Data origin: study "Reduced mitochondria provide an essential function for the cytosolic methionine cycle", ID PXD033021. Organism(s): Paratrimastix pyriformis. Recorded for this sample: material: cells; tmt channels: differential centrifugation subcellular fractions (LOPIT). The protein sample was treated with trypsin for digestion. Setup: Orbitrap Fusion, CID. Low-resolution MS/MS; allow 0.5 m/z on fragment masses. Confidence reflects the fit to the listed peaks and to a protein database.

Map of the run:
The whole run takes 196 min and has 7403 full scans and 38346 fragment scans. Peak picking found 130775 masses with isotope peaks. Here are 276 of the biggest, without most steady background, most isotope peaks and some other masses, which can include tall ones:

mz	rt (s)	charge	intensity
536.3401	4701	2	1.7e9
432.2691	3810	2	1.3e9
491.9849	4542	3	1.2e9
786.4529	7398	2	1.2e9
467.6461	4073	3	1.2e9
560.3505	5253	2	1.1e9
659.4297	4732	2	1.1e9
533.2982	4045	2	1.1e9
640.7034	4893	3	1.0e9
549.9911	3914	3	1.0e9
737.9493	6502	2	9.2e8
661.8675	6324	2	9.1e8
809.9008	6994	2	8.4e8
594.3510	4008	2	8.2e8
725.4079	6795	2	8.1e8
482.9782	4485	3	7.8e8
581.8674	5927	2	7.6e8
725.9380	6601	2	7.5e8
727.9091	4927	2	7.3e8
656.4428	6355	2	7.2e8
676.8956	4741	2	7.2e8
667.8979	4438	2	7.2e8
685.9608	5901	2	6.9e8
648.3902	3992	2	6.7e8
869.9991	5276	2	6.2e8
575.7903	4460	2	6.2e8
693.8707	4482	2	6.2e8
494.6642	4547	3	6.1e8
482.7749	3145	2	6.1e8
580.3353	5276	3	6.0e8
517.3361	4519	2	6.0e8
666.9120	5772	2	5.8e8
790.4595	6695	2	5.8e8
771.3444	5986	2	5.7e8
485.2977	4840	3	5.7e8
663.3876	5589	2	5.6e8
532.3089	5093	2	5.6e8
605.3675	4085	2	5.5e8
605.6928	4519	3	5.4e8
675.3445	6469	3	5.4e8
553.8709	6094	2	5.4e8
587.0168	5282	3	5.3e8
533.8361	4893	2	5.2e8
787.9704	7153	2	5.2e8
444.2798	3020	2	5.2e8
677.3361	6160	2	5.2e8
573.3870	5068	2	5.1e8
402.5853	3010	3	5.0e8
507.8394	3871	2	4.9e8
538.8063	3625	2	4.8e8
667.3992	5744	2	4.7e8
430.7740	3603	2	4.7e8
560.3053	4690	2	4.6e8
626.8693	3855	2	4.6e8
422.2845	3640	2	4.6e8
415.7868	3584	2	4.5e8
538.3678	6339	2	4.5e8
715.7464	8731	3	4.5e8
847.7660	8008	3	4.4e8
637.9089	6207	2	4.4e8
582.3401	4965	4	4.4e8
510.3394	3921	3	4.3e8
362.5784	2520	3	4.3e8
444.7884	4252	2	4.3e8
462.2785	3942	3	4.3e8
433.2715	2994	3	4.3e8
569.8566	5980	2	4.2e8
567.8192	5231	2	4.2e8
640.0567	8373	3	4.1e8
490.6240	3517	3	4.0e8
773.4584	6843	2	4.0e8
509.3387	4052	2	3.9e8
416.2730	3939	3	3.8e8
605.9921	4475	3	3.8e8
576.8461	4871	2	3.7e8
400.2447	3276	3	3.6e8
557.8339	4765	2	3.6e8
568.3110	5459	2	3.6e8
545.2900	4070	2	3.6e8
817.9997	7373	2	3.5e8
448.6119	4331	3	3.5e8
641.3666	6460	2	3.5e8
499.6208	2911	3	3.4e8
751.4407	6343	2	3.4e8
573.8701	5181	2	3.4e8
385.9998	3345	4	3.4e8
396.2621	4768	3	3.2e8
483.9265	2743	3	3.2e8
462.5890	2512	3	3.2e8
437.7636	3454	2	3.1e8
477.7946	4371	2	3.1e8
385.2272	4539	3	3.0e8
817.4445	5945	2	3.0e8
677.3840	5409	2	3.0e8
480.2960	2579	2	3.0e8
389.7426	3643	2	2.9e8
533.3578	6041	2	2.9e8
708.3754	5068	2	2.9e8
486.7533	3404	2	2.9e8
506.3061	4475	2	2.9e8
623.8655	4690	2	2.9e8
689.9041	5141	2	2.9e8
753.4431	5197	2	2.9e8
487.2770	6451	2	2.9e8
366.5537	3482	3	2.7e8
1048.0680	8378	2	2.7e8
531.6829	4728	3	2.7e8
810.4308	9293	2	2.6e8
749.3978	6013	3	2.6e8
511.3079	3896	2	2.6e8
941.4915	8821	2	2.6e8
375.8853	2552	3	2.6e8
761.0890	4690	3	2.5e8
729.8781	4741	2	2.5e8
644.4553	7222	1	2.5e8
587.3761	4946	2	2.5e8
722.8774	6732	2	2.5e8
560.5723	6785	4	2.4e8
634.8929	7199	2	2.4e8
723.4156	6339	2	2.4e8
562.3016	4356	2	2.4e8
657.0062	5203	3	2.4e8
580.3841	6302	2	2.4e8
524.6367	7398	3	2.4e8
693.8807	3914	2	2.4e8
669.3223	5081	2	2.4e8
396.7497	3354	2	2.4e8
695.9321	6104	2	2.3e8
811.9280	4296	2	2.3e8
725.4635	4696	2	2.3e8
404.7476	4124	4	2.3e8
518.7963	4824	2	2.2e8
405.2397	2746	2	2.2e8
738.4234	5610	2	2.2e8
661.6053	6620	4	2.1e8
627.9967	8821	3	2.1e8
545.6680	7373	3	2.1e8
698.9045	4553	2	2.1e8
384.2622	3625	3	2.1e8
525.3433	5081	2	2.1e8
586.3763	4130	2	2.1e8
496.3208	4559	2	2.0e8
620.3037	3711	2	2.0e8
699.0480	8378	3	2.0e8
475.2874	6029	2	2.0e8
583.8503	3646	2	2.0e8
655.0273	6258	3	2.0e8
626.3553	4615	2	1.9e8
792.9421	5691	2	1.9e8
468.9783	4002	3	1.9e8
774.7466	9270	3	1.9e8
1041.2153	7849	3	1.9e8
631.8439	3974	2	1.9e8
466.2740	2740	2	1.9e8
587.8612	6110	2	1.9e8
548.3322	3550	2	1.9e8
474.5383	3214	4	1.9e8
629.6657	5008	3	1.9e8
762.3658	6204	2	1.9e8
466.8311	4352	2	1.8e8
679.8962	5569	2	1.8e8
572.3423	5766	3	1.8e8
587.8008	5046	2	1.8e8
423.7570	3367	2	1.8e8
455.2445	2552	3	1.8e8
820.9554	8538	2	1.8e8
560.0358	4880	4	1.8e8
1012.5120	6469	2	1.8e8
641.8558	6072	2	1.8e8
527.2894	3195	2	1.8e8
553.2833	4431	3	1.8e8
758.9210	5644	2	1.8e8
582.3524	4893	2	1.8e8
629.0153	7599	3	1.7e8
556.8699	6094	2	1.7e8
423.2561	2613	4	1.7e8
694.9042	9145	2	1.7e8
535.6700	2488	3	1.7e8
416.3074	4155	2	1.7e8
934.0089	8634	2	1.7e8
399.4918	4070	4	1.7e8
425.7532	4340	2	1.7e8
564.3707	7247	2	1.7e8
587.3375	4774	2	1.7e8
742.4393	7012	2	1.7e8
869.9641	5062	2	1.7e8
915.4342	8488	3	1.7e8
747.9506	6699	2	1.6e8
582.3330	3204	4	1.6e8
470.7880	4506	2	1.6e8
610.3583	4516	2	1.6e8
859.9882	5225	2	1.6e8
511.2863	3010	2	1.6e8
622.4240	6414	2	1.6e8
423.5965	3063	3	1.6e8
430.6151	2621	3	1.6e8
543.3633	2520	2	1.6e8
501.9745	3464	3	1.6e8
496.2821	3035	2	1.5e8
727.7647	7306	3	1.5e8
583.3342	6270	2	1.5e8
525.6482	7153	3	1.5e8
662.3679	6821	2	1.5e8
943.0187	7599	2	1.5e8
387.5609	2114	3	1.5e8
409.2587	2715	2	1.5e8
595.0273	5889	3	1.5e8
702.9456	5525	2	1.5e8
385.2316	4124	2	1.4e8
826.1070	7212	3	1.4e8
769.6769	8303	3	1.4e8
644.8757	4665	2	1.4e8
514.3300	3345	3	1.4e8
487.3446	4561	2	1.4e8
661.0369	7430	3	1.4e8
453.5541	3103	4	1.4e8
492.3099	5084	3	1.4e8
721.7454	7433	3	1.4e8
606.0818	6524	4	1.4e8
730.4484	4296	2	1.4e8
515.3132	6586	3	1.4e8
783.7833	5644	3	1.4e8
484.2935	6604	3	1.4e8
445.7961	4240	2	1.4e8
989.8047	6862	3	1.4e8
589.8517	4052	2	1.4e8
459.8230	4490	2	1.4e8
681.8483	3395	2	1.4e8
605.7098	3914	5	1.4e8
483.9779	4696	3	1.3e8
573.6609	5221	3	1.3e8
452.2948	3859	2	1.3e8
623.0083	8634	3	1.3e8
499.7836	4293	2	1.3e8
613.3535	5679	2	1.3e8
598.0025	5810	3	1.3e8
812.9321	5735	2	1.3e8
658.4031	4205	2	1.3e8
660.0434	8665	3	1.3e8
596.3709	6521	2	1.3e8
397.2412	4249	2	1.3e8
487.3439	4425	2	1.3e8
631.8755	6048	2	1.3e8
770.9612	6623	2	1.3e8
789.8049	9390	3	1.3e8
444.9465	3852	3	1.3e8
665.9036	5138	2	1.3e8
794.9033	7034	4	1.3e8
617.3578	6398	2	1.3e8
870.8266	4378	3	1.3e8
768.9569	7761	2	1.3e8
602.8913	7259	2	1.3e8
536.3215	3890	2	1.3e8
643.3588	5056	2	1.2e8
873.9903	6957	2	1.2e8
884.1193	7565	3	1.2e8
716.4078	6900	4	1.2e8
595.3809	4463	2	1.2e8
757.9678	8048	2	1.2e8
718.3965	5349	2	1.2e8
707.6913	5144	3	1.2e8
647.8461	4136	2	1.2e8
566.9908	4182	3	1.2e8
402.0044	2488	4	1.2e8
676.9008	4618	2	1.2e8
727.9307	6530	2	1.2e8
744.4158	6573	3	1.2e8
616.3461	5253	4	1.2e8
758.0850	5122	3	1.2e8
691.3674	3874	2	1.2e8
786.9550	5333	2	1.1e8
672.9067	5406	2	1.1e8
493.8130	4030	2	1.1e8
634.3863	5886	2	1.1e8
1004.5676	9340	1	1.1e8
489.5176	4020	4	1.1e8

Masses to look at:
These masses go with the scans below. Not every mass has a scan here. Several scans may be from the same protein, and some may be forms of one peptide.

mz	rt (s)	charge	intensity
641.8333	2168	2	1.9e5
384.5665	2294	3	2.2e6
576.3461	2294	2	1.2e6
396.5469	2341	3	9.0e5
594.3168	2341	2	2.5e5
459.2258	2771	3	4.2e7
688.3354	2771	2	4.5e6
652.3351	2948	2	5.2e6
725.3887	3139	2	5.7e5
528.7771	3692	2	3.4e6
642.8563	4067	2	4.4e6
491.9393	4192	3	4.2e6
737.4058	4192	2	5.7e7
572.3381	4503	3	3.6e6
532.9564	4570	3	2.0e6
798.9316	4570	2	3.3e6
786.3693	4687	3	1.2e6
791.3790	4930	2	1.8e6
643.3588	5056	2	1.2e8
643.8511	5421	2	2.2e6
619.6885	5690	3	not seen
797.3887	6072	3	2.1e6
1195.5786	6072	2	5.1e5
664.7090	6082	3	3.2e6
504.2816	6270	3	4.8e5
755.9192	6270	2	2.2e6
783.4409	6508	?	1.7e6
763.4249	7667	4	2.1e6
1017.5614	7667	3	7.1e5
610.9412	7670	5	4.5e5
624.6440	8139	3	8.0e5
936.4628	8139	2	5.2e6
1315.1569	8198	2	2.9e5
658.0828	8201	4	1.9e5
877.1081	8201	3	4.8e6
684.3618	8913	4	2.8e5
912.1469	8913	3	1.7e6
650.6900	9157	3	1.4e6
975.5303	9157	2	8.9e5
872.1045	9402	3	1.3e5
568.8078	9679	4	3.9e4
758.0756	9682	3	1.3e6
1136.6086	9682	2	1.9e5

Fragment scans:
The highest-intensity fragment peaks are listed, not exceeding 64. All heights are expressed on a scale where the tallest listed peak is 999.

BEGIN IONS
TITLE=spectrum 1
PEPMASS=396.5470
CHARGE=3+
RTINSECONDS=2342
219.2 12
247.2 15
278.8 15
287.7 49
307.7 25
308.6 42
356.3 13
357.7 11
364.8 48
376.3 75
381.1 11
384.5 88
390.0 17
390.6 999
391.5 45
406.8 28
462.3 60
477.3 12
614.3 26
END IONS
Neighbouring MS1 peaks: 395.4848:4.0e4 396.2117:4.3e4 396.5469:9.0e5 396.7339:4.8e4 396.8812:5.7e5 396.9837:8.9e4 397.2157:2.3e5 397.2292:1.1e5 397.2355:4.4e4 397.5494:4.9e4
Peaks accounted for: 376.3: y1, 287.7: y3^2+, 614.3: b5, 307.7: b5^2+, 406.8: b7^2+, 462.3: y6-H2O^2+, 390.6: parent-H2O^3+
Assignment: VFHDDPTK(+229.16)
Probability: 98%
Source protein: fructose-bisphosphate aldolase (FBA, A0SNW9)

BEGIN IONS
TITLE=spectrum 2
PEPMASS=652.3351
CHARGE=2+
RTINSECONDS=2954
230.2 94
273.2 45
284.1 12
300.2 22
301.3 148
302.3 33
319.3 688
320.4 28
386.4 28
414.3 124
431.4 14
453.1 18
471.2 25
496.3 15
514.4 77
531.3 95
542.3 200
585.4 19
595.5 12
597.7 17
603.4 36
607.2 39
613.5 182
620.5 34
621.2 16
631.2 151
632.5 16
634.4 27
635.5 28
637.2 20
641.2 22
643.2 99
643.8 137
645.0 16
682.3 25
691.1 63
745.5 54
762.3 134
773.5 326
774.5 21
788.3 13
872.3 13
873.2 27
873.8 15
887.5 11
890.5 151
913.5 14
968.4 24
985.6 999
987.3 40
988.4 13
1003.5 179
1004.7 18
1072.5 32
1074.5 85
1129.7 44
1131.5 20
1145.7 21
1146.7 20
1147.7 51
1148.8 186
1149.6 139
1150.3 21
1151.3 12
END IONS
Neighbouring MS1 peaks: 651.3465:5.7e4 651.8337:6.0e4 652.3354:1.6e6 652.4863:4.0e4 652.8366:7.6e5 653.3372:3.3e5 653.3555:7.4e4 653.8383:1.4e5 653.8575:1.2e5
Peaks accounted for: 319.3: y3, 531.3: y5, 762.3: y7, 890.5: y8, 1003.5: y9, 301.3: b1, 414.3: b2, 542.3: b3, 613.5: b4, 773.5: b5, 985.6: b7, 1072.5: b8, 1129.7: b9, 968.4: b7-NH3, 273.2: a1, 386.4: a2, 643.2: parent-H2O^2+, 774.5: b5 isotope, 1004.7: y9 isotope
Assignment: (+229.16)-ALQAC(+57.02)PDSGR
Probability: 99%
Source protein: Pre-mRNA-processing factor 6 (PAPYR_10087, A0ABQ8U9I2)

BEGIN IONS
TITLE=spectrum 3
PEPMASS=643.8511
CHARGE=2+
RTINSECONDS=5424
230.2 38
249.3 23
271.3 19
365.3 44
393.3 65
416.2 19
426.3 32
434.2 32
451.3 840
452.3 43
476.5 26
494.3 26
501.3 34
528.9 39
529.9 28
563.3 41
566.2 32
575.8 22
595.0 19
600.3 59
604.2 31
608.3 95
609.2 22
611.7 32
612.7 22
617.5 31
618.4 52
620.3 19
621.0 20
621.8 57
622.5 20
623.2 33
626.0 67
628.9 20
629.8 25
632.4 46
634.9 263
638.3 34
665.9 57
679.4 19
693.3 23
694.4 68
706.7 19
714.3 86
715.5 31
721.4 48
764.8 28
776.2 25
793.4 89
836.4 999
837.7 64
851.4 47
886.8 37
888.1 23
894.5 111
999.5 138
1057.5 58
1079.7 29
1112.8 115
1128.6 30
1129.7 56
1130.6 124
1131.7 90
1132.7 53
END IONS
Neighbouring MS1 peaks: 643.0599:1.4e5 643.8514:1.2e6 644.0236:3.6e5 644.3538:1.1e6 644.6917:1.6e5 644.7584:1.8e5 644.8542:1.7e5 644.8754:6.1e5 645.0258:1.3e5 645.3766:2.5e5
Peaks accounted for: 451.3: y3, 793.4: y6, 894.5: y7, 393.3: b1, 494.3: b2, 608.3: b3, 721.4: b4, 836.4: b5, 999.5: b6, 434.2: y3-NH3, 365.3: a1, 634.9: parent-H2O^2+, 452.3: y3 isotope, 609.2: b3 isotope
Assignment: (+229.16)-YTNLN(+0.98)YLR
Probability: 99%
Source protein: fructose-bisphosphate aldolase (FBA, A0SNW9)

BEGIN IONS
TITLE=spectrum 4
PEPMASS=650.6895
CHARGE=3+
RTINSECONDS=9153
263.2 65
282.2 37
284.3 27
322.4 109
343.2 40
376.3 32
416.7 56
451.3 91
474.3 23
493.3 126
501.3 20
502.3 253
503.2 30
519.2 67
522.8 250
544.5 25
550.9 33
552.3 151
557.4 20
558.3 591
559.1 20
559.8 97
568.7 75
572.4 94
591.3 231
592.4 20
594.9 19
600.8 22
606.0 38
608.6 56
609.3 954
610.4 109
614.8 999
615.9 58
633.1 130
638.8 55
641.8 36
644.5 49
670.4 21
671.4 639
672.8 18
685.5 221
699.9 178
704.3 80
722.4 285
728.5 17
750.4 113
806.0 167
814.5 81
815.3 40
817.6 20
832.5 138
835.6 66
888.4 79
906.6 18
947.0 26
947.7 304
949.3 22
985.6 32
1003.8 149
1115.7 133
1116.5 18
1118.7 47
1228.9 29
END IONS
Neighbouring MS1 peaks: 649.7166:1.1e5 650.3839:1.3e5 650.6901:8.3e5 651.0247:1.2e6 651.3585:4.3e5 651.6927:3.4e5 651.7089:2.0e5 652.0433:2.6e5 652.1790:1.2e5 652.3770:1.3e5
Peaks accounted for: 322.4: y2, 451.3: y3, 552.3: y4, 609.3: y5, 722.4: y6, 835.6: y7, 906.6: y8, 1003.8: y9, 502.3: y9^2+, 1118.7: y10, 559.8: y10^2+, 633.1: y11^2+, 501.3: b3, 572.4: b4, 685.5: b5, 832.5: b6, 947.7: b7, 522.8: b8^2+, 1115.7: b9, 558.3: b9^2+, 1228.9: b10, 614.8: b10^2+, 671.4: b11^2+, 699.9: b12^2+, 750.4: b13^2+, 591.3: y5-H2O, 817.6: y7-H2O, 985.6: y9-H2O, 493.3: y9-H2O^2+, 814.5: b6-H2O, 606.0: b10-H2O^2+, 806.0: b14-H2O^2+, 592.4: y5-H2O isotope, 610.4: y5 isotope, 815.3: b6-H2O isotope
Assignment: (+229.16)-AAEALFDPALLGTEFR
Probability: 99%
Source protein: Actin (PAPYR_6621, A0ABQ8UHA1)

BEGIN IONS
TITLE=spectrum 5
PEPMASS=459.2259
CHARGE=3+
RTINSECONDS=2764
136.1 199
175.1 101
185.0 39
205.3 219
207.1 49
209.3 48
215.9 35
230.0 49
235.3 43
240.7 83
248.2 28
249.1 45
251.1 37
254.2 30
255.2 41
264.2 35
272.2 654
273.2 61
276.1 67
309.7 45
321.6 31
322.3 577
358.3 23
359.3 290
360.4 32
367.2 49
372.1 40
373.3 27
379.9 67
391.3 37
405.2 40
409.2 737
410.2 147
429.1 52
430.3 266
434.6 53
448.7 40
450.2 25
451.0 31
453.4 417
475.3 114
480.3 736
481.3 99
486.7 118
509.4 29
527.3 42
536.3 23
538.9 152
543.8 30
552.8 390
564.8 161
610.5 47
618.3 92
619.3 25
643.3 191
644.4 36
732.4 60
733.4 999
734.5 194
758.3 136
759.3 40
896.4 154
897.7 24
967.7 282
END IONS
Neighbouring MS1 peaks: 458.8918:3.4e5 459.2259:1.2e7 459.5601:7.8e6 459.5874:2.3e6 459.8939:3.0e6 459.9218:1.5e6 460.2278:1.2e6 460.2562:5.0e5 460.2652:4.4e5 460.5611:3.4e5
Peaks accounted for: 175.1: y1, 272.2: y2, 409.2: y3, 205.3: y3^2+, 480.3: y4, 240.7: y4^2+, 643.3: y5, 322.3: y5^2+, 758.3: y6, 379.9: y6^2+, 509.4: y8^2+, 359.3: b1, 618.3: b3, 733.4: b4, 367.2: b4^2+, 896.4: b5, 448.7: b5^2+, 552.8: b7^2+, 254.2: y2-H2O, 255.2: y2-NH3, 475.3: b6-H2O^2+, 430.3: a2, 453.4: parent-H2O^3+, 136.1: Y immonium, 360.4: b1 isotope, 410.2: y3 isotope, 481.3: y4 isotope, 619.3: b3 isotope, 644.4: y5 isotope, 734.5: b4 isotope, 759.3: y6 isotope
Assignment: (+229.16)-EVC(+57.02)DYAHPR
Probability: 99%
Source protein: fructose-bisphosphate aldolase (FBA, A0SNW9)

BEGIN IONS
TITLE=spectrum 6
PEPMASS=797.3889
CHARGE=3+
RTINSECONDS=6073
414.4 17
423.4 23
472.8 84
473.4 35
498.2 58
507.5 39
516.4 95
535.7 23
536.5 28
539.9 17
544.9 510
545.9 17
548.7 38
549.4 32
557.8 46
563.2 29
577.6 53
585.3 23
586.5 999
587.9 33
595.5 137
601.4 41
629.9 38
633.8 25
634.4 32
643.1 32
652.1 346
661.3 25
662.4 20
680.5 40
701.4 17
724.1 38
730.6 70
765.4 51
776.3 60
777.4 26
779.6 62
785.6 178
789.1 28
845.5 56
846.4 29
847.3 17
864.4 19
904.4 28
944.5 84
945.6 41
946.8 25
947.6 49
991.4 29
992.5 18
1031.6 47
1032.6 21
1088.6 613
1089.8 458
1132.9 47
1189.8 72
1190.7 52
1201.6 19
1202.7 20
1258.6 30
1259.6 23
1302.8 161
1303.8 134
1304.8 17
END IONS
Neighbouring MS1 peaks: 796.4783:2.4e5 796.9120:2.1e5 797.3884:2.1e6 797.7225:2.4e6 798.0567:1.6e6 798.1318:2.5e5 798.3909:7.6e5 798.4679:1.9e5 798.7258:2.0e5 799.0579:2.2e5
Peaks accounted for: 661.3: y4, 776.3: y5, 904.4: y6, 991.4: y7, 1088.6: y8, 544.9: y8^2+, 1201.6: y9, 601.4: y9^2+, 1258.6: y10, 629.9: y10^2+, 680.5: y11^2+, 724.1: y12^2+, 516.4: b3, 730.6: b5, 845.5: b6, 944.5: b7, 472.8: b7^2+, 1031.6: b8, 1189.8: b10, 595.5: b10^2+, 1302.8: b11, 652.1: b11^2+, 586.5: b10-H2O^2+, 777.4: y5 isotope, 846.4: b6 isotope, 945.6: b7 isotope, 992.5: y7 isotope, 1032.6: b8 isotope, 1089.8: y8 isotope, 1190.7: b10 isotope, 1259.6: y10 isotope, 1303.8: b11 isotope
Assignment: (+229.16)-QTGTLDVSTGLPSQDYC(+57.02)YR
Probability: 99%
Source protein: Uncharacterized protein (PAPYR_8306, A0ABQ8UAZ4)

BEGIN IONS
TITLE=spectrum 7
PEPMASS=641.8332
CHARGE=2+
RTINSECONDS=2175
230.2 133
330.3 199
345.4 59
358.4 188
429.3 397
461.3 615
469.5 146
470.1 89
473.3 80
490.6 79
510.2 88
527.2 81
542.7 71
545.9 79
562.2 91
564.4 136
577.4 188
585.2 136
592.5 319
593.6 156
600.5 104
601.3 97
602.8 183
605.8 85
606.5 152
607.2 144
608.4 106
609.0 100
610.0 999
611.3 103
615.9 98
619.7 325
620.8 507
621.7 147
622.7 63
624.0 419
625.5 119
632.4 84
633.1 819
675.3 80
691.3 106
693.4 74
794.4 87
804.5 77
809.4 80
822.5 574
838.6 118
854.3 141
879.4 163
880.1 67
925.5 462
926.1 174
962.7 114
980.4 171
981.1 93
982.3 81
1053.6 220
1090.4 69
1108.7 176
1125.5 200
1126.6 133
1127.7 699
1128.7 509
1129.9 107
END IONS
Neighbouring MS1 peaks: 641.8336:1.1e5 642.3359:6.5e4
Peaks accounted for: 461.3: y4, 691.3: y6, 854.3: y7, 925.5: y8, 358.4: b1, 429.3: b2, 592.5: b3, 693.4: b4, 822.5: b5, 879.4: b6, 980.4: b7, 1108.7: b8, 675.3: b4-H2O, 804.5: b5-H2O, 962.7: b7-H2O, 1090.4: b8-H2O, 330.3: a1, 564.4: a3, 633.1: parent-H2O^2+, 593.6: b3 isotope
Assignment: (+229.16)-QAYTEGTQR
Probability: 99%
Source protein: Pre-mRNA-processing factor 6 (PAPYR_10087, A0ABQ8U9I2)

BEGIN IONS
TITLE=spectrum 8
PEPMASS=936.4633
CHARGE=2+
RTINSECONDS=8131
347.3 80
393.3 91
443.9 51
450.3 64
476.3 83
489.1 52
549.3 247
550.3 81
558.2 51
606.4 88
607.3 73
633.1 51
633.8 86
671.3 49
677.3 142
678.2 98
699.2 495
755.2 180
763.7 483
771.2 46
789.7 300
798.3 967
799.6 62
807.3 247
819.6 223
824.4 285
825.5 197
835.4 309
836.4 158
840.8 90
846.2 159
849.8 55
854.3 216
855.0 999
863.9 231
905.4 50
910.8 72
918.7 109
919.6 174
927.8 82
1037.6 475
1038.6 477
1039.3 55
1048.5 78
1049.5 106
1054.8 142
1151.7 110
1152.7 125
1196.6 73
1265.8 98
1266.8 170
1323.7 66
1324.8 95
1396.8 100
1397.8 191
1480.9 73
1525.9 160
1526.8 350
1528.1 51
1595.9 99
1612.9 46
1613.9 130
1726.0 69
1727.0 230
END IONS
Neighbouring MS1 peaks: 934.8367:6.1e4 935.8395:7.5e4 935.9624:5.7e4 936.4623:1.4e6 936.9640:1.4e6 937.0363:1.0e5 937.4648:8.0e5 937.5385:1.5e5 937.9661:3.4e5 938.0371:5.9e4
Peaks accounted for: 347.3: y3, 476.3: y4, 835.4: y7, 1048.5: y9, 1266.8: y11, 1323.7: y12, 393.3: b1, 450.3: b2, 549.3: b3, 606.4: b4, 677.3: b5, 824.4: b6, 1037.6: b8, 1151.7: b9, 1265.8: b10, 1396.8: b11, 1525.9: b12, 1612.9: b13, 1726.0: b14, 1595.9: b13-NH3, 927.8: parent-H2O^2+, 550.3: b3 isotope, 836.4: y7 isotope
Assignment: (+229.16)-YGVGAFNVNNMESLQ
Probability: 99%
Source protein: fructose-bisphosphate aldolase (FBA, A0SNW9)

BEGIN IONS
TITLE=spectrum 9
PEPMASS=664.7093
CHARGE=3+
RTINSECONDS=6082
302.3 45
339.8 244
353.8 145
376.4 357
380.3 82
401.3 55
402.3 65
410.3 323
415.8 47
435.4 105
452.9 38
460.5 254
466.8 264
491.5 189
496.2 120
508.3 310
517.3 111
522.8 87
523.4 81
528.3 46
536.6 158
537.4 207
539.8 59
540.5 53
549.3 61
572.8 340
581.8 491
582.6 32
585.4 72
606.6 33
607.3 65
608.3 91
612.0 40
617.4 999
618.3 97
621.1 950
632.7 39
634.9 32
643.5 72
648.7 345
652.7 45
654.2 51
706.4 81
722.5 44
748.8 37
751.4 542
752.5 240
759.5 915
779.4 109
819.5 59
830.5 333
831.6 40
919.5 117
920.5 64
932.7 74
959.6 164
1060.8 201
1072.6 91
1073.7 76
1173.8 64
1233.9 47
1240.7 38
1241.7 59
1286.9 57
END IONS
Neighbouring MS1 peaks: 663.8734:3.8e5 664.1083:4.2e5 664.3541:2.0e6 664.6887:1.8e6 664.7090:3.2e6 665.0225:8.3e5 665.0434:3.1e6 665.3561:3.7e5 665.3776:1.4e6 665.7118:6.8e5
Peaks accounted for: 435.4: y3, 549.3: y4, 759.5: y6, 380.3: y6^2+, 830.5: y7, 415.8: y7^2+, 959.6: y8, 1173.8: y10, 1286.9: y11, 496.2: b2, 706.4: b4, 353.8: b4^2+, 819.5: b5, 410.3: b5^2+, 932.7: b6, 466.8: b6^2+, 517.3: b7^2+, 581.8: b8^2+, 1233.9: b9, 617.4: b9^2+, 722.5: b11^2+, 779.4: b12^2+, 634.9: y11-H2O^2+, 508.3: b7-H2O^2+, 572.8: b8-H2O^2+, 608.3: b9-H2O^2+, 831.6: y7 isotope
Assignment: (+229.16)-EHPILLTEAPLNPYR
Probability: 99%
Source protein: Actin (PAPYR_6621, A0ABQ8UHA1)

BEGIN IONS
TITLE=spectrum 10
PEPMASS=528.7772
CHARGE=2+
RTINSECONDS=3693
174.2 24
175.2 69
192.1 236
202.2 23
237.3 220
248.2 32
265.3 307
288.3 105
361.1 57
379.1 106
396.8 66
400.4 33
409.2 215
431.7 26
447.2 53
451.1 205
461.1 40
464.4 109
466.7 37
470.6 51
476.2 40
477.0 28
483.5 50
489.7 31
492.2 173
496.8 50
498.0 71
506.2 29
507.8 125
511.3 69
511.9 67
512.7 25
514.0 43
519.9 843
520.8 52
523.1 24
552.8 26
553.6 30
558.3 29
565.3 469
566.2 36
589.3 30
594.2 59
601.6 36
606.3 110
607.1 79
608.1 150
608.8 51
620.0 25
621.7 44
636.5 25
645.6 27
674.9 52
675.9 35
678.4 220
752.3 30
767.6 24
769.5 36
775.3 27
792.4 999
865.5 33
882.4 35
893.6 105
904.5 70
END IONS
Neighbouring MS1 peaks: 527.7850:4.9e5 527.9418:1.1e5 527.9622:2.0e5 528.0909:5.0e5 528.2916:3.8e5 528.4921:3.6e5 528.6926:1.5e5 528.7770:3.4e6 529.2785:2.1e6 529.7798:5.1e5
Compared with scan 3, this peptide measures about 230.15 Da lighter. The peaks in common include that scan's y3. Shifted by that mass: scan 3's b5 to 606.3, b6 to 769.5.
Peaks accounted for: 175.2: y1, 288.3: y2, 451.1: y3, 565.3: y4, 678.4: y5, 792.4: y6, 893.6: y7, 265.3: b2, 379.1: b3, 492.2: b4, 606.3: b5, 769.5: b6, 882.4: b7, 361.1: b3-H2O, 589.3: b5-NH3, 752.3: b6-NH3, 865.5: b7-NH3, 519.9: parent-H2O^2+, 566.2: y4 isotope
Assignment: YTNLNYLR
Probability: 99%
Source protein: fructose-bisphosphate aldolase (FBA, A0SNW9)

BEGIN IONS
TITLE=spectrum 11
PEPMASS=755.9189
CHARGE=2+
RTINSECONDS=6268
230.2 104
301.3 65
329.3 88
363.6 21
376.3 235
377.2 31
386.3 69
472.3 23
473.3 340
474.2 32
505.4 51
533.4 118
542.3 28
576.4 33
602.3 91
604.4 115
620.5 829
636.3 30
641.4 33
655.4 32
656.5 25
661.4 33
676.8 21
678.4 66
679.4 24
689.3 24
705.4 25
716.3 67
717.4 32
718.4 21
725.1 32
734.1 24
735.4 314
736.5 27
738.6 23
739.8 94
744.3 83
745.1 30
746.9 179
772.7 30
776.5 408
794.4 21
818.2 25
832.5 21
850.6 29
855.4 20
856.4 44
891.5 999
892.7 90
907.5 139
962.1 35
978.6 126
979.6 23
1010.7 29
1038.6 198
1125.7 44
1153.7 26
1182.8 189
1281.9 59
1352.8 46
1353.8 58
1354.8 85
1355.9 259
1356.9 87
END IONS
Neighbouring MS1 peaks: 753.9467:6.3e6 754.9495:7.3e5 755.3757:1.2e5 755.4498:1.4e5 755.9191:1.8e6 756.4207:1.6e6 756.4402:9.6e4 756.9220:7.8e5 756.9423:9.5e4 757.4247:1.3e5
Peaks accounted for: 376.3: y1, 473.3: y2, 620.5: y3, 735.4: y4, 850.6: y5, 907.5: y6, 978.6: y7, 1125.7: y8, 1182.8: y9, 329.3: b1, 386.3: b2, 533.4: b3, 604.4: b4, 661.4: b5, 776.5: b6, 891.5: b7, 1038.6: b8, 832.5: y5-H2O, 301.3: a1, 505.4: a3, 576.4: a4, 746.9: parent-H2O^2+, 377.2: y1 isotope, 474.2: y2 isotope, 736.5: y4 isotope, 979.6: y7 isotope
Assignment: (+229.16)-VGFAGDDFPK(+229.16)
Probability: 99%
Source protein: Actin (PAPYR_6621, A0ABQ8UHA1)

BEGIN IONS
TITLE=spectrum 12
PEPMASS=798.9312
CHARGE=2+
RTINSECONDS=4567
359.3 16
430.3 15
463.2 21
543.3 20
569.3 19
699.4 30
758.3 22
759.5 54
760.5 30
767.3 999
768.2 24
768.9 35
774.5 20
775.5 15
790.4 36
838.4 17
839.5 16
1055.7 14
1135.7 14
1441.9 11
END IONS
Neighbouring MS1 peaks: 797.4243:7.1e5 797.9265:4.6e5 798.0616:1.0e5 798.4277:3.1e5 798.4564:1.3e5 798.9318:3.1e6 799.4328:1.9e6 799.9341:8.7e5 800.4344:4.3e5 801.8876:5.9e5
Peaks accounted for: 463.2: y2, 838.4: y5, 430.3: b2, 543.3: b3, 759.5: b5, 760.5: b5 isotope
Assignment: (+229.16)-EAITDM(+15.99)VESK(+229.16)
Probability: 90%
Source protein: fructose-bisphosphate aldolase (FBA, A0SNW9)

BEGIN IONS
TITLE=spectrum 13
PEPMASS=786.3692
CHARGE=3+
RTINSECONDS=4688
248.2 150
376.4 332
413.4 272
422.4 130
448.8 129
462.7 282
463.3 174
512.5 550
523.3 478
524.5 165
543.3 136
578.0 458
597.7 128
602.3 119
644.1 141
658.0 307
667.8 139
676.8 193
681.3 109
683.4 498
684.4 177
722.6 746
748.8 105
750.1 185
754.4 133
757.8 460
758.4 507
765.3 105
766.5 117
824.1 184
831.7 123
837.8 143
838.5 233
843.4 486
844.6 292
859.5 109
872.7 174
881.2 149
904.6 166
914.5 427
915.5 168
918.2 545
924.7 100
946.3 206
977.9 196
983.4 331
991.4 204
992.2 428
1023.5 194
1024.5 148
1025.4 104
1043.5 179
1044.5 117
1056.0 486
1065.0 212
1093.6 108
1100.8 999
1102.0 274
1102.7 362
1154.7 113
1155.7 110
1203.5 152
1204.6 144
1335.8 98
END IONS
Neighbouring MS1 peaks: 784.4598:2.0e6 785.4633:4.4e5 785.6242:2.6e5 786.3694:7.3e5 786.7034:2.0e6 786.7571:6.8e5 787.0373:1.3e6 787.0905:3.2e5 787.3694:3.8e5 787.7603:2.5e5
Peaks accounted for: 376.4: y1, 523.3: y2, 683.4: y3, 843.4: y4, 422.4: y4^2+, 914.5: y5, 1043.5: y6, 1203.5: y7, 602.3: y7^2+, 667.8: y8^2+, 413.4: b5^2+, 462.7: b6^2+, 1023.5: b7, 512.5: b7^2+, 1154.7: b8, 578.0: b8^2+, 658.0: b9^2+, 722.6: b10^2+, 757.8: b11^2+, 837.8: b12^2+, 918.2: b13^2+, 748.8: b11-H2O^2+, 991.4: b14^2+ or y14-H2O^2+, 524.5: y2 isotope, 684.4: y3 isotope, 844.6: y4 isotope, 915.5: y5 isotope, 1024.5: b7 isotope, 1044.5: y6 isotope, 1204.6: y7 isotope
Assignment: (+229.16)-QQHSDVVMC(+57.02)EAC(+57.02)C(+57.02)FK(+229.16)
Probability: 99%
Source protein: RING finger protein (PAPYR_342, A0ABQ8UX88)

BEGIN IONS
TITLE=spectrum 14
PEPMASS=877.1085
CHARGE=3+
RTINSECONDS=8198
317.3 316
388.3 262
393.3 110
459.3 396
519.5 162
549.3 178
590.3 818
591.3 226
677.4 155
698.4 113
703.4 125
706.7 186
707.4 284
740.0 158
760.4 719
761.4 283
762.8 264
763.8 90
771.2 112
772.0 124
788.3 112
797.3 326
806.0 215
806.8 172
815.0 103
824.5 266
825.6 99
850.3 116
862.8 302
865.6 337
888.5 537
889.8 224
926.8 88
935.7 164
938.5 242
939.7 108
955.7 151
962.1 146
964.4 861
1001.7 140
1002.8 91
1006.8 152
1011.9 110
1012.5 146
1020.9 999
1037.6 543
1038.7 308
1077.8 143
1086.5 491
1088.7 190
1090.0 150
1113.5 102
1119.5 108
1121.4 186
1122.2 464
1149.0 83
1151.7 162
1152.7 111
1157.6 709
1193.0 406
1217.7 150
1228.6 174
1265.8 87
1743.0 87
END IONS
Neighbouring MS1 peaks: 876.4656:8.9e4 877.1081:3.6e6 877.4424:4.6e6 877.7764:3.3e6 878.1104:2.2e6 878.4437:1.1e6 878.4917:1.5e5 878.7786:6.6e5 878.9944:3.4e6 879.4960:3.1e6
Relative to scan 8, the neutral mass is about 757.39 Da heavier. Shared peaks include scan 8's b1, b3, b5, b6, b8 and b9.
Peaks accounted for: 317.3: y3, 388.3: y4, 459.3: y5, 590.3: y6, 703.4: y7, 760.4: y8, 888.5: y9, 1001.7: y10, 1088.7: y11, 1217.7: y12, 740.0: y14^2+, 797.3: y15^2+, 1012.5: y19^2+, 1119.5: y22^2+, 393.3: b1, 549.3: b3, 677.4: b5, 824.5: b6, 938.5: b7, 1037.6: b8, 519.5: b8^2+, 1151.7: b9, 815.0: b13^2+, 935.7: b15^2+, 964.4: b16^2+, 1020.9: b17^2+, 1086.5: b18^2+, 1193.0: b21^2+, 806.0: b13-H2O^2+, 862.8: b14-H2O^2+, 591.3: y6 isotope, 761.4: y8 isotope, 825.6: b6 isotope, 939.7: b7 isotope, 1002.8: y10 isotope, 1038.7: b8 isotope, 1152.7: b9 isotope
Assignment: (+229.16)-YGVGAFNVNNM(+15.99)ESLQGIMAAAAR
Probability: 99%
Source protein: fructose-bisphosphate aldolase (FBA, A0SNW9)

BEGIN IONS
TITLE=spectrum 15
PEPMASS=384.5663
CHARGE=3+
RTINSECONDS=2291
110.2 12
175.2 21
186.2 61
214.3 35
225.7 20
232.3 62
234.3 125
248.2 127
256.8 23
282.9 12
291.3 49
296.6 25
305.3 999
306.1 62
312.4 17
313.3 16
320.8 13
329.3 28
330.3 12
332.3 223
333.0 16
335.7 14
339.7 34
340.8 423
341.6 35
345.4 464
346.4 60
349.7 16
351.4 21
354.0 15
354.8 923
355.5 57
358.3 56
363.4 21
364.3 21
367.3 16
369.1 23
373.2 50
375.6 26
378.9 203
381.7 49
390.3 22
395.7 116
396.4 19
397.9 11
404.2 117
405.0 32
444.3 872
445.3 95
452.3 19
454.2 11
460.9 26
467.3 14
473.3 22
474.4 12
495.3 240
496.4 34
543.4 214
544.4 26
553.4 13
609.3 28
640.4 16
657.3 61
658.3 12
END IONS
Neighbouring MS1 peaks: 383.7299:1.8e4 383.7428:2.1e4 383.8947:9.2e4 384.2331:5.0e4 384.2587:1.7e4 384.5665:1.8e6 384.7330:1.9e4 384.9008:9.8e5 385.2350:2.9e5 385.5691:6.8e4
Peaks accounted for: 175.2: y1, 232.3: y2, 345.4: y3, 444.3: y4, 543.4: y5, 657.3: y6, 329.3: y6^2+, 358.3: b1, 495.3: b2, 248.2: b2^2+, 609.3: b3, 305.3: b3^2+, 354.8: b4^2+, 404.2: b5^2+, 460.9: b6^2+, 378.9: parent-H2O^3+, 445.3: y4 isotope, 496.4: b2 isotope, 544.4: y5 isotope, 658.3: y6 isotope
Assignment: (+229.16)-QHNVVLGR
Probability: 99%
Source protein: Pre-mRNA-processing factor 6 (PAPYR_10087, A0ABQ8U9I2)

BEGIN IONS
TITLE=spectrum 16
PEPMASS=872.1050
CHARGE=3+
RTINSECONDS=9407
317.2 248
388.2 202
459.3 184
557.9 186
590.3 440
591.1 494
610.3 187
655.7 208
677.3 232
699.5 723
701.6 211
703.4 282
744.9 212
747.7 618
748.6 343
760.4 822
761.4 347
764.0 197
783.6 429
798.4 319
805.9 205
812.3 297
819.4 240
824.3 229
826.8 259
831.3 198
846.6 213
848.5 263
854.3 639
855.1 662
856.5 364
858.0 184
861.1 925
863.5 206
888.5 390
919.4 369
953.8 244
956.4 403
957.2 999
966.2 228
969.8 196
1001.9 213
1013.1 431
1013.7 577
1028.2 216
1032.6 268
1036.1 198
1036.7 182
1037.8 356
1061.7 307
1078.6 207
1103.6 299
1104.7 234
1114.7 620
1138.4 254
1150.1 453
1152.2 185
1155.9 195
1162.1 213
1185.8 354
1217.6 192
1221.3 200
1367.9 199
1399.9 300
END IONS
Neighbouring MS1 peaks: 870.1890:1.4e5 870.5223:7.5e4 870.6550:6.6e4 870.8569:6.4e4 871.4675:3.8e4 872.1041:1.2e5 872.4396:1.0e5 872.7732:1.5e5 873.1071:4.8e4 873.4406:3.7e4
Relative to scan 14, this peptide measures about 15.01 Da lighter. The peaks in common include scan 14's y3, y4, y5, y6, y7, y8, y9 and y12. Shifted by that mass, divided by the ion's charge: that scan's b16^2+ to 956.4, b17^2+ to 1013.1, b18^2+ to 1078.6.
Peaks accounted for: 317.2: y3, 388.2: y4, 459.3: y5, 590.3: y6, 703.4: y7, 760.4: y8, 888.5: y9, 1217.6: y12, 969.8: y18^2+, 677.3: b5, 1037.8: b8, 699.5: b11^2+, 764.0: b12^2+, 956.4: b16^2+, 1013.1: b17^2+, 1078.6: b18^2+, 798.4: b13-H2O^2+, 855.1: b14-H2O^2+, 761.4: y8 isotope
Assignment: (+229.16)-YGVGAFNVN(+0.98)NMESLQGIMAAAAR
Probability: 60%
Could also be: (+229.16)-YGVGAFNVNN(+0.98)MESLQGIMAAAAR (25%); (+229.16)-YGVGAFN(+0.98)VNNMESLQGIMAAAAR (10%)
Positional isomers that this scan does not fully resolve.
Source protein: fructose-bisphosphate aldolase (FBA, A0SNW9)

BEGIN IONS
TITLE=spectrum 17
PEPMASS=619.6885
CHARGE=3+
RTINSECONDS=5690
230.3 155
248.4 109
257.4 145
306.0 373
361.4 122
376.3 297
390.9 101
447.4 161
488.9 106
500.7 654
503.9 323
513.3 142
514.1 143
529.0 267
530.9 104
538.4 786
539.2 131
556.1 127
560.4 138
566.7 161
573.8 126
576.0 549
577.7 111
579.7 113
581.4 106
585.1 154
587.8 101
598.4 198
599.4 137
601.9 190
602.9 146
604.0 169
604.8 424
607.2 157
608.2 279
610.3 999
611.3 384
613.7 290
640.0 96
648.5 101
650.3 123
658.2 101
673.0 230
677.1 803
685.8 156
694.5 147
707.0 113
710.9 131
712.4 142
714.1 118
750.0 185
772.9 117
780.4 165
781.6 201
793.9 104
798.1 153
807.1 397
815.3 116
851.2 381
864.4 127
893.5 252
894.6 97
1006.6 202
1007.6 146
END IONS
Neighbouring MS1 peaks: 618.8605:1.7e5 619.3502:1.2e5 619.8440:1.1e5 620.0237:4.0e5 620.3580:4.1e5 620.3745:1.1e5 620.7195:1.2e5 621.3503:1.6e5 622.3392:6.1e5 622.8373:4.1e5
Peaks accounted for: 376.3: y1, 513.3: y2, 610.3: y3, 306.0: y3^2+, 604.0: y8^2+, 780.4: b4, 893.5: b5, 447.4: b5^2+, 1006.6: b6, 503.9: b6^2+, 560.4: b7^2+, 673.0: b9^2+, 611.3: y3 isotope, 894.6: b5 isotope, 1007.6: b6 isotope
Assignment: (+229.16)-FC(+57.02)NEIILQPHK(+229.16)
Probability: 65%
Source protein: Uncharacterized protein (PAPYR_1944, A0ABQ8UX91), if the peptide is right

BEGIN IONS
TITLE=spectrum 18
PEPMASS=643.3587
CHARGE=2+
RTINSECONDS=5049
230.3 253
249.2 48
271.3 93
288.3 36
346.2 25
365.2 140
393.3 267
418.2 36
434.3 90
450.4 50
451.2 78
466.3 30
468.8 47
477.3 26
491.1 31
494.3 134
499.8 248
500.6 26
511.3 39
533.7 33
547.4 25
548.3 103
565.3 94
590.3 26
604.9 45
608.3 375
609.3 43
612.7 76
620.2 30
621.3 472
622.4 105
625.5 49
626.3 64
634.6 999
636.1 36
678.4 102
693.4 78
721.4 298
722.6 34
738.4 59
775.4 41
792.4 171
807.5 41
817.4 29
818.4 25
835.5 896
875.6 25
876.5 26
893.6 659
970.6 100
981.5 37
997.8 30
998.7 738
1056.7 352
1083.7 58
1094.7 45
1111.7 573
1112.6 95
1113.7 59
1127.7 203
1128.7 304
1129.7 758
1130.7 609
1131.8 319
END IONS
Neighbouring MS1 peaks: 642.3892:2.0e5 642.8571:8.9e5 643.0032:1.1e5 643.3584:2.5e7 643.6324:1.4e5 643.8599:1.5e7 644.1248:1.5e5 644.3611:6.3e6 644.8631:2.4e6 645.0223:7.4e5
Compared with scan 10, the neutral mass is about 229.16 Da heavier. The peaks in common include scan 10's y2, y3, y4, y5, y6 and y7. Shifted by that mass: scan 10's b2 to 494.3, b3 to 608.3, b4 to 721.4, b5 to 835.5, b6 to 998.7.
Peaks accounted for: 288.3: y2, 451.2: y3, 565.3: y4, 678.4: y5, 792.4: y6, 893.6: y7, 393.3: b1, 494.3: b2, 608.3: b3, 721.4: b4, 835.5: b5, 998.7: b6, 1111.7: b7, 271.3: y2-NH3, 434.3: y3-NH3, 548.3: y4-NH3, 775.4: y6-NH3, 875.6: y7-H2O, 876.5: y7-NH3, 590.3: b3-H2O, 817.4: b5-H2O, 981.5: b6-NH3, 1094.7: b7-NH3, 365.2: a1, 466.3: a2, 807.5: a5, 970.6: a6, 1083.7: a7, 634.6: parent-H2O^2+, 609.3: b3 isotope, 722.6: b4 isotope, 1112.6: b7 isotope
Assignment: (+229.16)-YTNLNYLR
Probability: 99%
Source protein: fructose-bisphosphate aldolase (FBA, A0SNW9)

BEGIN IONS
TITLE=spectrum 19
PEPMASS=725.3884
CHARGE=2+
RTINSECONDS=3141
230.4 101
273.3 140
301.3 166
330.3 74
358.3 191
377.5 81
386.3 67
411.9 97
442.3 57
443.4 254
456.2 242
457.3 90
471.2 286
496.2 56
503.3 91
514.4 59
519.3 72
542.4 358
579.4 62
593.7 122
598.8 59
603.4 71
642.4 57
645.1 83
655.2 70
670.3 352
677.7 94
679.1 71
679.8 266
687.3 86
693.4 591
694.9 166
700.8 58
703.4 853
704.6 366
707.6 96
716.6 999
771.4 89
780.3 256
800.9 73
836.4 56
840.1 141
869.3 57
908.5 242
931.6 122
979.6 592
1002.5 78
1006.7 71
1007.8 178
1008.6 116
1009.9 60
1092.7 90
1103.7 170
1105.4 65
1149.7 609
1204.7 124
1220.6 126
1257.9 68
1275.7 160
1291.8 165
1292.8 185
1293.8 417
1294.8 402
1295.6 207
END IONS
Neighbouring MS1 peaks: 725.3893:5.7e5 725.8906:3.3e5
Peaks accounted for: 519.3: y5, 780.3: y7, 908.5: y8, 979.6: y9, 1092.7: y10, 1149.7: y11, 301.3: b1, 358.3: b2, 471.2: b3, 542.4: b4, 931.6: b7, 1002.5: b8, 1103.7: b9, 1204.7: b10, 1275.7: b11, 273.3: a1, 443.4: a3, 514.4: a4, 642.4: a5, 716.6: parent-H2O^2+
Assignment: (+229.16)-AGLAQTC(+57.02)ATTAR
Probability: 99%
Source protein: Uncharacterized protein (PAPYR_2646, A0ABQ8URV2)

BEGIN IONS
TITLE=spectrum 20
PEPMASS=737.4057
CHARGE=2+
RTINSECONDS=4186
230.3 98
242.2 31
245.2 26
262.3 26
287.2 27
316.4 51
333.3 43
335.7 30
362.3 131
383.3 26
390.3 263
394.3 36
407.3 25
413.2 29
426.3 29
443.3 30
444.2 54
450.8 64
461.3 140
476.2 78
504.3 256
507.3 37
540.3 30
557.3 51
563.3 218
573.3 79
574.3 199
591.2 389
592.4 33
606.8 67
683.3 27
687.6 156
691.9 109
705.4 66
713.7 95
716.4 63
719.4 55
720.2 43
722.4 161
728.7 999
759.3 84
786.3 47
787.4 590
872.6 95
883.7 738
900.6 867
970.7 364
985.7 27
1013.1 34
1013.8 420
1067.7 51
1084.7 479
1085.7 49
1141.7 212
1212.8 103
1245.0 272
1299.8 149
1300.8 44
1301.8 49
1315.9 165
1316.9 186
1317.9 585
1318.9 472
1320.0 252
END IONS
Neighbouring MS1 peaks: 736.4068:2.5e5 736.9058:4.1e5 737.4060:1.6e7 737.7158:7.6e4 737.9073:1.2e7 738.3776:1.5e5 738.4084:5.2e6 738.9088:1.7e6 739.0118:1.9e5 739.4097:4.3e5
Peaks accounted for: 262.3: y2, 333.3: y3, 461.3: y4, 687.6: y6, 883.7: y8, 970.7: y9, 1084.7: y10, 390.3: b1, 504.3: b2, 591.2: b3, 787.4: b5, 900.6: b6, 1013.8: b7, 1141.7: b8, 1212.8: b9, 1299.8: b10, 245.2: y2-NH3, 443.3: y4-H2O, 1067.7: y10-NH3, 573.3: b3-H2O, 362.3: a1, 563.3: a3, 872.6: a6, 985.7: a7, 574.3: b3-NH3 or y5, 728.7: parent-H2O^2+, 592.4: b3 isotope, 1085.7: y10 isotope, 1300.8: b10 isotope
Assignment: (+229.16)-C(+57.02)NSPVIIQASR
Probability: 99%
Source protein: fructose-bisphosphate aldolase (FBA, A0SNW9)

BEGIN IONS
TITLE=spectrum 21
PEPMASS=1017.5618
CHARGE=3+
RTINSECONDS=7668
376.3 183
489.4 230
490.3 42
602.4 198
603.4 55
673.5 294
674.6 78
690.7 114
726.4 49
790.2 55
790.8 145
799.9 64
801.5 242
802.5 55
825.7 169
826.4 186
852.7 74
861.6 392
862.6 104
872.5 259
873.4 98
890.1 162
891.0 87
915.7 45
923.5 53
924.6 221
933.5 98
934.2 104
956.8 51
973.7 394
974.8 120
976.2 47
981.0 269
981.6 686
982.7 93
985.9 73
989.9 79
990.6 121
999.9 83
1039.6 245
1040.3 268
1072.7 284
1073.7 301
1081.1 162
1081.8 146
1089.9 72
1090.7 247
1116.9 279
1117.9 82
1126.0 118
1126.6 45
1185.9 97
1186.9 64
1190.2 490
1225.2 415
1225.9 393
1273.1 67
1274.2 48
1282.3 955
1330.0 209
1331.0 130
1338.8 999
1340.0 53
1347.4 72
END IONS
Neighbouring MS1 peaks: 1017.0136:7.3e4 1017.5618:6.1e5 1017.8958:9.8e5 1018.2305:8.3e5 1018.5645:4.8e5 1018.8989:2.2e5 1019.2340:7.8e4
Peaks accounted for: 376.3: y1, 489.4: y2, 602.4: y3, 801.5: y5, 872.5: y6, 973.7: y7, 1072.7: y8, 1185.9: y9, 1330.0: y11, 690.7: b9^2+, 790.8: b11^2+, 826.4: b12^2+, 861.6: b13^2+, 890.1: b14^2+, 933.5: b15^2+, 989.9: b16^2+, 1039.6: b17^2+, 1126.0: b19^2+, 1225.2: b21^2+, 852.7: b13-H2O^2+, 924.6: b15-H2O^2+, 1081.1: b18-H2O^2+, 673.5: y4 or b3, 490.3: y2 isotope, 603.4: y3 isotope, 802.5: y5 isotope, 873.4: y6 isotope, 974.8: y7 isotope, 1186.9: y9 isotope, 1331.0: y11 isotope
Assignment: (+229.16)-EQWLQHAQEAEAAGSIVTAQAIIK(+229.16)
Probability: 99%
Source protein: Pre-mRNA-processing factor 6 (PAPYR_10087, A0ABQ8U9I2)

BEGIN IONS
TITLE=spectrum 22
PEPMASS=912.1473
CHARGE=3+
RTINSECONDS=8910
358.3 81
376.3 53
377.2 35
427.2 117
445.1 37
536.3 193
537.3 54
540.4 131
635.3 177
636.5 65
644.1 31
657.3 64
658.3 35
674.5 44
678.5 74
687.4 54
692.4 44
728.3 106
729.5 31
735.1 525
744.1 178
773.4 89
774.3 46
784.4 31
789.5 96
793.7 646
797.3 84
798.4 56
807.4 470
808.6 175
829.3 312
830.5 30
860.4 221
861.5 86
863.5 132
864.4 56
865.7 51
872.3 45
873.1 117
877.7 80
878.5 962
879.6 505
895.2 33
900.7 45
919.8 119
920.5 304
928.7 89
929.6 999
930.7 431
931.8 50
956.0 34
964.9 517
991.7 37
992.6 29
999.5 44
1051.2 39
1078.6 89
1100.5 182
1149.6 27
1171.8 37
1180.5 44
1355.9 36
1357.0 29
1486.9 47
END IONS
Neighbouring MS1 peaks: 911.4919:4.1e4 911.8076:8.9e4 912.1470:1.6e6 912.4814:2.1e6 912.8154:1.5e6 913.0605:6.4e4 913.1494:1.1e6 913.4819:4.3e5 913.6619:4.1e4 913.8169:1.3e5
Peaks accounted for: 376.3: y1, 536.3: y2, 635.3: y3, 692.4: y4, 807.4: y5, 878.5: y6, 991.7: y7, 1078.6: y8, 1149.6: y9, 773.4: b5, 830.5: b6, 929.6: b7, 687.4: b11^2+, 744.1: b12^2+, 793.7: b13^2+, 829.3: b14^2+, 964.9: b17^2+, 1100.5: b20^2+, 358.3: y1-H2O, 860.4: y6-H2O, 678.5: b11-H2O^2+, 735.1: b12-H2O^2+, 863.5: b15-H2O^2+, 789.5: y13^2+ or y5-H2O, 537.3: y2 isotope, 636.5: y3 isotope, 774.3: b5 isotope, 808.6: y5 isotope, 879.6: y6 isotope, 930.7: b7 isotope, 992.6: y7 isotope
Assignment: (+229.16)-M(+15.99)PEAVGVPMESIVASIAN(+0.98)GVC(+57.02)K(+229.16)
Probability: 98%
Source protein: fructose-bisphosphate aldolase (FBA, A0SNW9)

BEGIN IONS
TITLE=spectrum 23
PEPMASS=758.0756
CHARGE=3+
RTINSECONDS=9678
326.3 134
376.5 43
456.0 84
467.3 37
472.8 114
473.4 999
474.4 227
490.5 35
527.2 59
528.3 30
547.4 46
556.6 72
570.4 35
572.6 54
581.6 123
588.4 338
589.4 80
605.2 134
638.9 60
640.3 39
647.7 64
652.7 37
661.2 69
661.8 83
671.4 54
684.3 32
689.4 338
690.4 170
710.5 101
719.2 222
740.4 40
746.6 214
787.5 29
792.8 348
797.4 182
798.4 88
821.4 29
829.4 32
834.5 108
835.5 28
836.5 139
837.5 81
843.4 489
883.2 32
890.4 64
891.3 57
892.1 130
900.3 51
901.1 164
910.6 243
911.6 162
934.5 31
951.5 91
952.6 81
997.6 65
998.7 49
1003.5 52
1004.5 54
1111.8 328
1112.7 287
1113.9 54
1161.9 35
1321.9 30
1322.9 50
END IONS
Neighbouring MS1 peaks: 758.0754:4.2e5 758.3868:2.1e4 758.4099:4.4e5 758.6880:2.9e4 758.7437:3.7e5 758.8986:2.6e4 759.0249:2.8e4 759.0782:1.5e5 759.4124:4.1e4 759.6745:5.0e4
Peaks accounted for: 376.5: y1, 473.4: y2, 588.4: y3, 689.4: y4, 836.5: y5, 951.5: y6, 581.6: y8^2+, 684.3: b3, 797.4: b4, 910.6: b5, 456.0: b5^2+, 997.6: b6, 1111.8: b7, 556.6: b7^2+, 605.2: b8^2+, 1321.9: b9, 661.8: b9^2+, 719.2: b10^2+, 792.8: b11^2+, 843.4: b12^2+, 570.4: y3-H2O, 671.4: y4-H2O, 934.5: y6-NH3, 547.4: b7-H2O^2+, 474.4: y2 isotope, 589.4: y3 isotope, 690.4: y4 isotope, 798.4: b4 isotope, 837.5: y5 isotope, 911.6: b5 isotope, 998.7: b6 isotope, 1112.7: b7 isotope
Assignment: (+229.16)-FC(+57.02)FIISNPIDFTDPK(+229.16)
Probability: 99%
Source protein: Uncharacterized protein (PAPYR_8306, A0ABQ8UAZ4)

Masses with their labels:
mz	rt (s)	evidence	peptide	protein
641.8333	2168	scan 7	(+229.16)-QAYTEGTQR	Pre-mRNA-processing factor 6 (A0ABQ8U9I2)
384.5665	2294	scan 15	(+229.16)-QHNVVLGR	Pre-mRNA-processing factor 6 (A0ABQ8U9I2)
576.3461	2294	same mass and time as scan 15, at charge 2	(+229.16)-QHNVVLGR	Pre-mRNA-processing factor 6 (A0ABQ8U9I2)
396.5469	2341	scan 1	VFHDDPTK(+229.16)	FBA
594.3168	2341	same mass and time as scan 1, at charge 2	VFHDDPTK(+229.16)	FBA
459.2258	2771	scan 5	(+229.16)-EVC(+57.02)DYAHPR	FBA
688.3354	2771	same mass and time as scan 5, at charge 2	(+229.16)-EVC(+57.02)DYAHPR	FBA
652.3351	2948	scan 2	(+229.16)-ALQAC(+57.02)PDSGR	Pre-mRNA-processing factor 6 (A0ABQ8U9I2)
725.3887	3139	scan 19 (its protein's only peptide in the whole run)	(+229.16)-AGLAQTC(+57.02)ATTAR	Uncharacterized protein (A0ABQ8URV2) (rests on one peptide)
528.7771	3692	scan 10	YTNLNYLR	FBA
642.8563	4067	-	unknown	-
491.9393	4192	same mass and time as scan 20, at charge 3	(+229.16)-C(+57.02)NSPVIIQASR	FBA
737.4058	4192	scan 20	(+229.16)-C(+57.02)NSPVIIQASR	FBA
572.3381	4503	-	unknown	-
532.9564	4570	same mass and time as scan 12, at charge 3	(+229.16)-EAITDM(+15.99)VESK(+229.16)	FBA
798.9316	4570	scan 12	(+229.16)-EAITDM(+15.99)VESK(+229.16)	FBA
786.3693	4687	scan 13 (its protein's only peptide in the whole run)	(+229.16)-QQHSDVVMC(+57.02)EAC(+57.02)C(+57.02)FK(+229.16)	RING finger protein (A0ABQ8UX88) (rests on one peptide)
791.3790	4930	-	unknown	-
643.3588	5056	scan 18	(+229.16)-YTNLNYLR	FBA
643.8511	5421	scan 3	(+229.16)-YTNLN(+0.98)YLR	FBA
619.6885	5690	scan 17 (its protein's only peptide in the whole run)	(+229.16)-FC(+57.02)NEIILQPHK(+229.16) (uncertain)	Uncharacterized protein (A0ABQ8UX91), if the peptide is right (rests on one peptide)
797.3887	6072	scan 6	(+229.16)-QTGTLDVSTGLPSQDYC(+57.02)YR	Uncharacterized protein (A0ABQ8UAZ4)
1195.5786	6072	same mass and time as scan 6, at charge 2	(+229.16)-QTGTLDVSTGLPSQDYC(+57.02)YR	Uncharacterized protein (A0ABQ8UAZ4)
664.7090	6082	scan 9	(+229.16)-EHPILLTEAPLNPYR	Actin (A0ABQ8UHA1)
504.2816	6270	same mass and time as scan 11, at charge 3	(+229.16)-VGFAGDDFPK(+229.16)	Actin (A0ABQ8UHA1)
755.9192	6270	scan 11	(+229.16)-VGFAGDDFPK(+229.16)	Actin (A0ABQ8UHA1)
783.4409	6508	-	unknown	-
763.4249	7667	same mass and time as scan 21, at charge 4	(+229.16)-EQWLQHAQEAEAAGSIVTAQAIIK(+229.16)	Pre-mRNA-processing factor 6 (A0ABQ8U9I2)
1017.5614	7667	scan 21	(+229.16)-EQWLQHAQEAEAAGSIVTAQAIIK(+229.16)	Pre-mRNA-processing factor 6 (A0ABQ8U9I2)
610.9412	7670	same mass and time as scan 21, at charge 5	(+229.16)-EQWLQHAQEAEAAGSIVTAQAIIK(+229.16)	Pre-mRNA-processing factor 6 (A0ABQ8U9I2)
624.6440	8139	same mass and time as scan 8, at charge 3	(+229.16)-YGVGAFNVNNMESLQ	FBA
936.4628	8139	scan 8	(+229.16)-YGVGAFNVNNMESLQ	FBA
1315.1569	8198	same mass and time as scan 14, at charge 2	(+229.16)-YGVGAFNVNNM(+15.99)ESLQGIMAAAAR	FBA
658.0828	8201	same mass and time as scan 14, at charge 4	(+229.16)-YGVGAFNVNNM(+15.99)ESLQGIMAAAAR	FBA
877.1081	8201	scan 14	(+229.16)-YGVGAFNVNNM(+15.99)ESLQGIMAAAAR	FBA
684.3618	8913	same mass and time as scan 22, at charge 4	(+229.16)-M(+15.99)PEAVGVPMESIVASIAN(+0.98)GVC(+57.02)K(+229.16)	FBA
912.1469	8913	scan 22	(+229.16)-M(+15.99)PEAVGVPMESIVASIAN(+0.98)GVC(+57.02)K(+229.16)	FBA
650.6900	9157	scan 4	(+229.16)-AAEALFDPALLGTEFR	Actin (A0ABQ8UHA1)
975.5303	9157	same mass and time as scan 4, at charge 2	(+229.16)-AAEALFDPALLGTEFR	Actin (A0ABQ8UHA1)
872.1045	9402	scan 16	(+229.16)-YGVGAFNVN(+0.98)NMESLQGIMAAAAR (site uncertain)	FBA
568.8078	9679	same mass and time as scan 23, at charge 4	(+229.16)-FC(+57.02)FIISNPIDFTDPK(+229.16)	Uncharacterized protein (A0ABQ8UAZ4)
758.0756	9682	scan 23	(+229.16)-FC(+57.02)FIISNPIDFTDPK(+229.16)	Uncharacterized protein (A0ABQ8UAZ4)
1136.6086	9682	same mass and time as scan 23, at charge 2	(+229.16)-FC(+57.02)FIISNPIDFTDPK(+229.16)	Uncharacterized protein (A0ABQ8UAZ4)

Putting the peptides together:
- Scans 1, 3, 5, 8, 10, 12, 14, 16, 18, 20 and 22: 8 peptides of fructose-bisphosphate aldolase (FBA, A0SNW9). These scans cover residues 18-51, 56-63, 120-128, 228-249, 267-274 and 286-295 of its 323 residues.
- Scans 2, 7, 15 and 21: 4 peptides of Pre-mRNA-processing factor 6 (PAPYR_10087, A0ABQ8U9I2). These scans cover residues 126-157, 404-412 and 477-486 of its 527 residues.
- Scans 4, 9 and 11: 3 peptides of Actin (PAPYR_6621, A0ABQ8UHA1). These scans cover residues 23-32, 104-118 and 264-279 of its 310 residues.
- Scans 6 and 23: 2 peptides of Uncharacterized protein (PAPYR_8306, A0ABQ8UAZ4). These scans cover residues 30-48 and 59-73 of its 642 residues.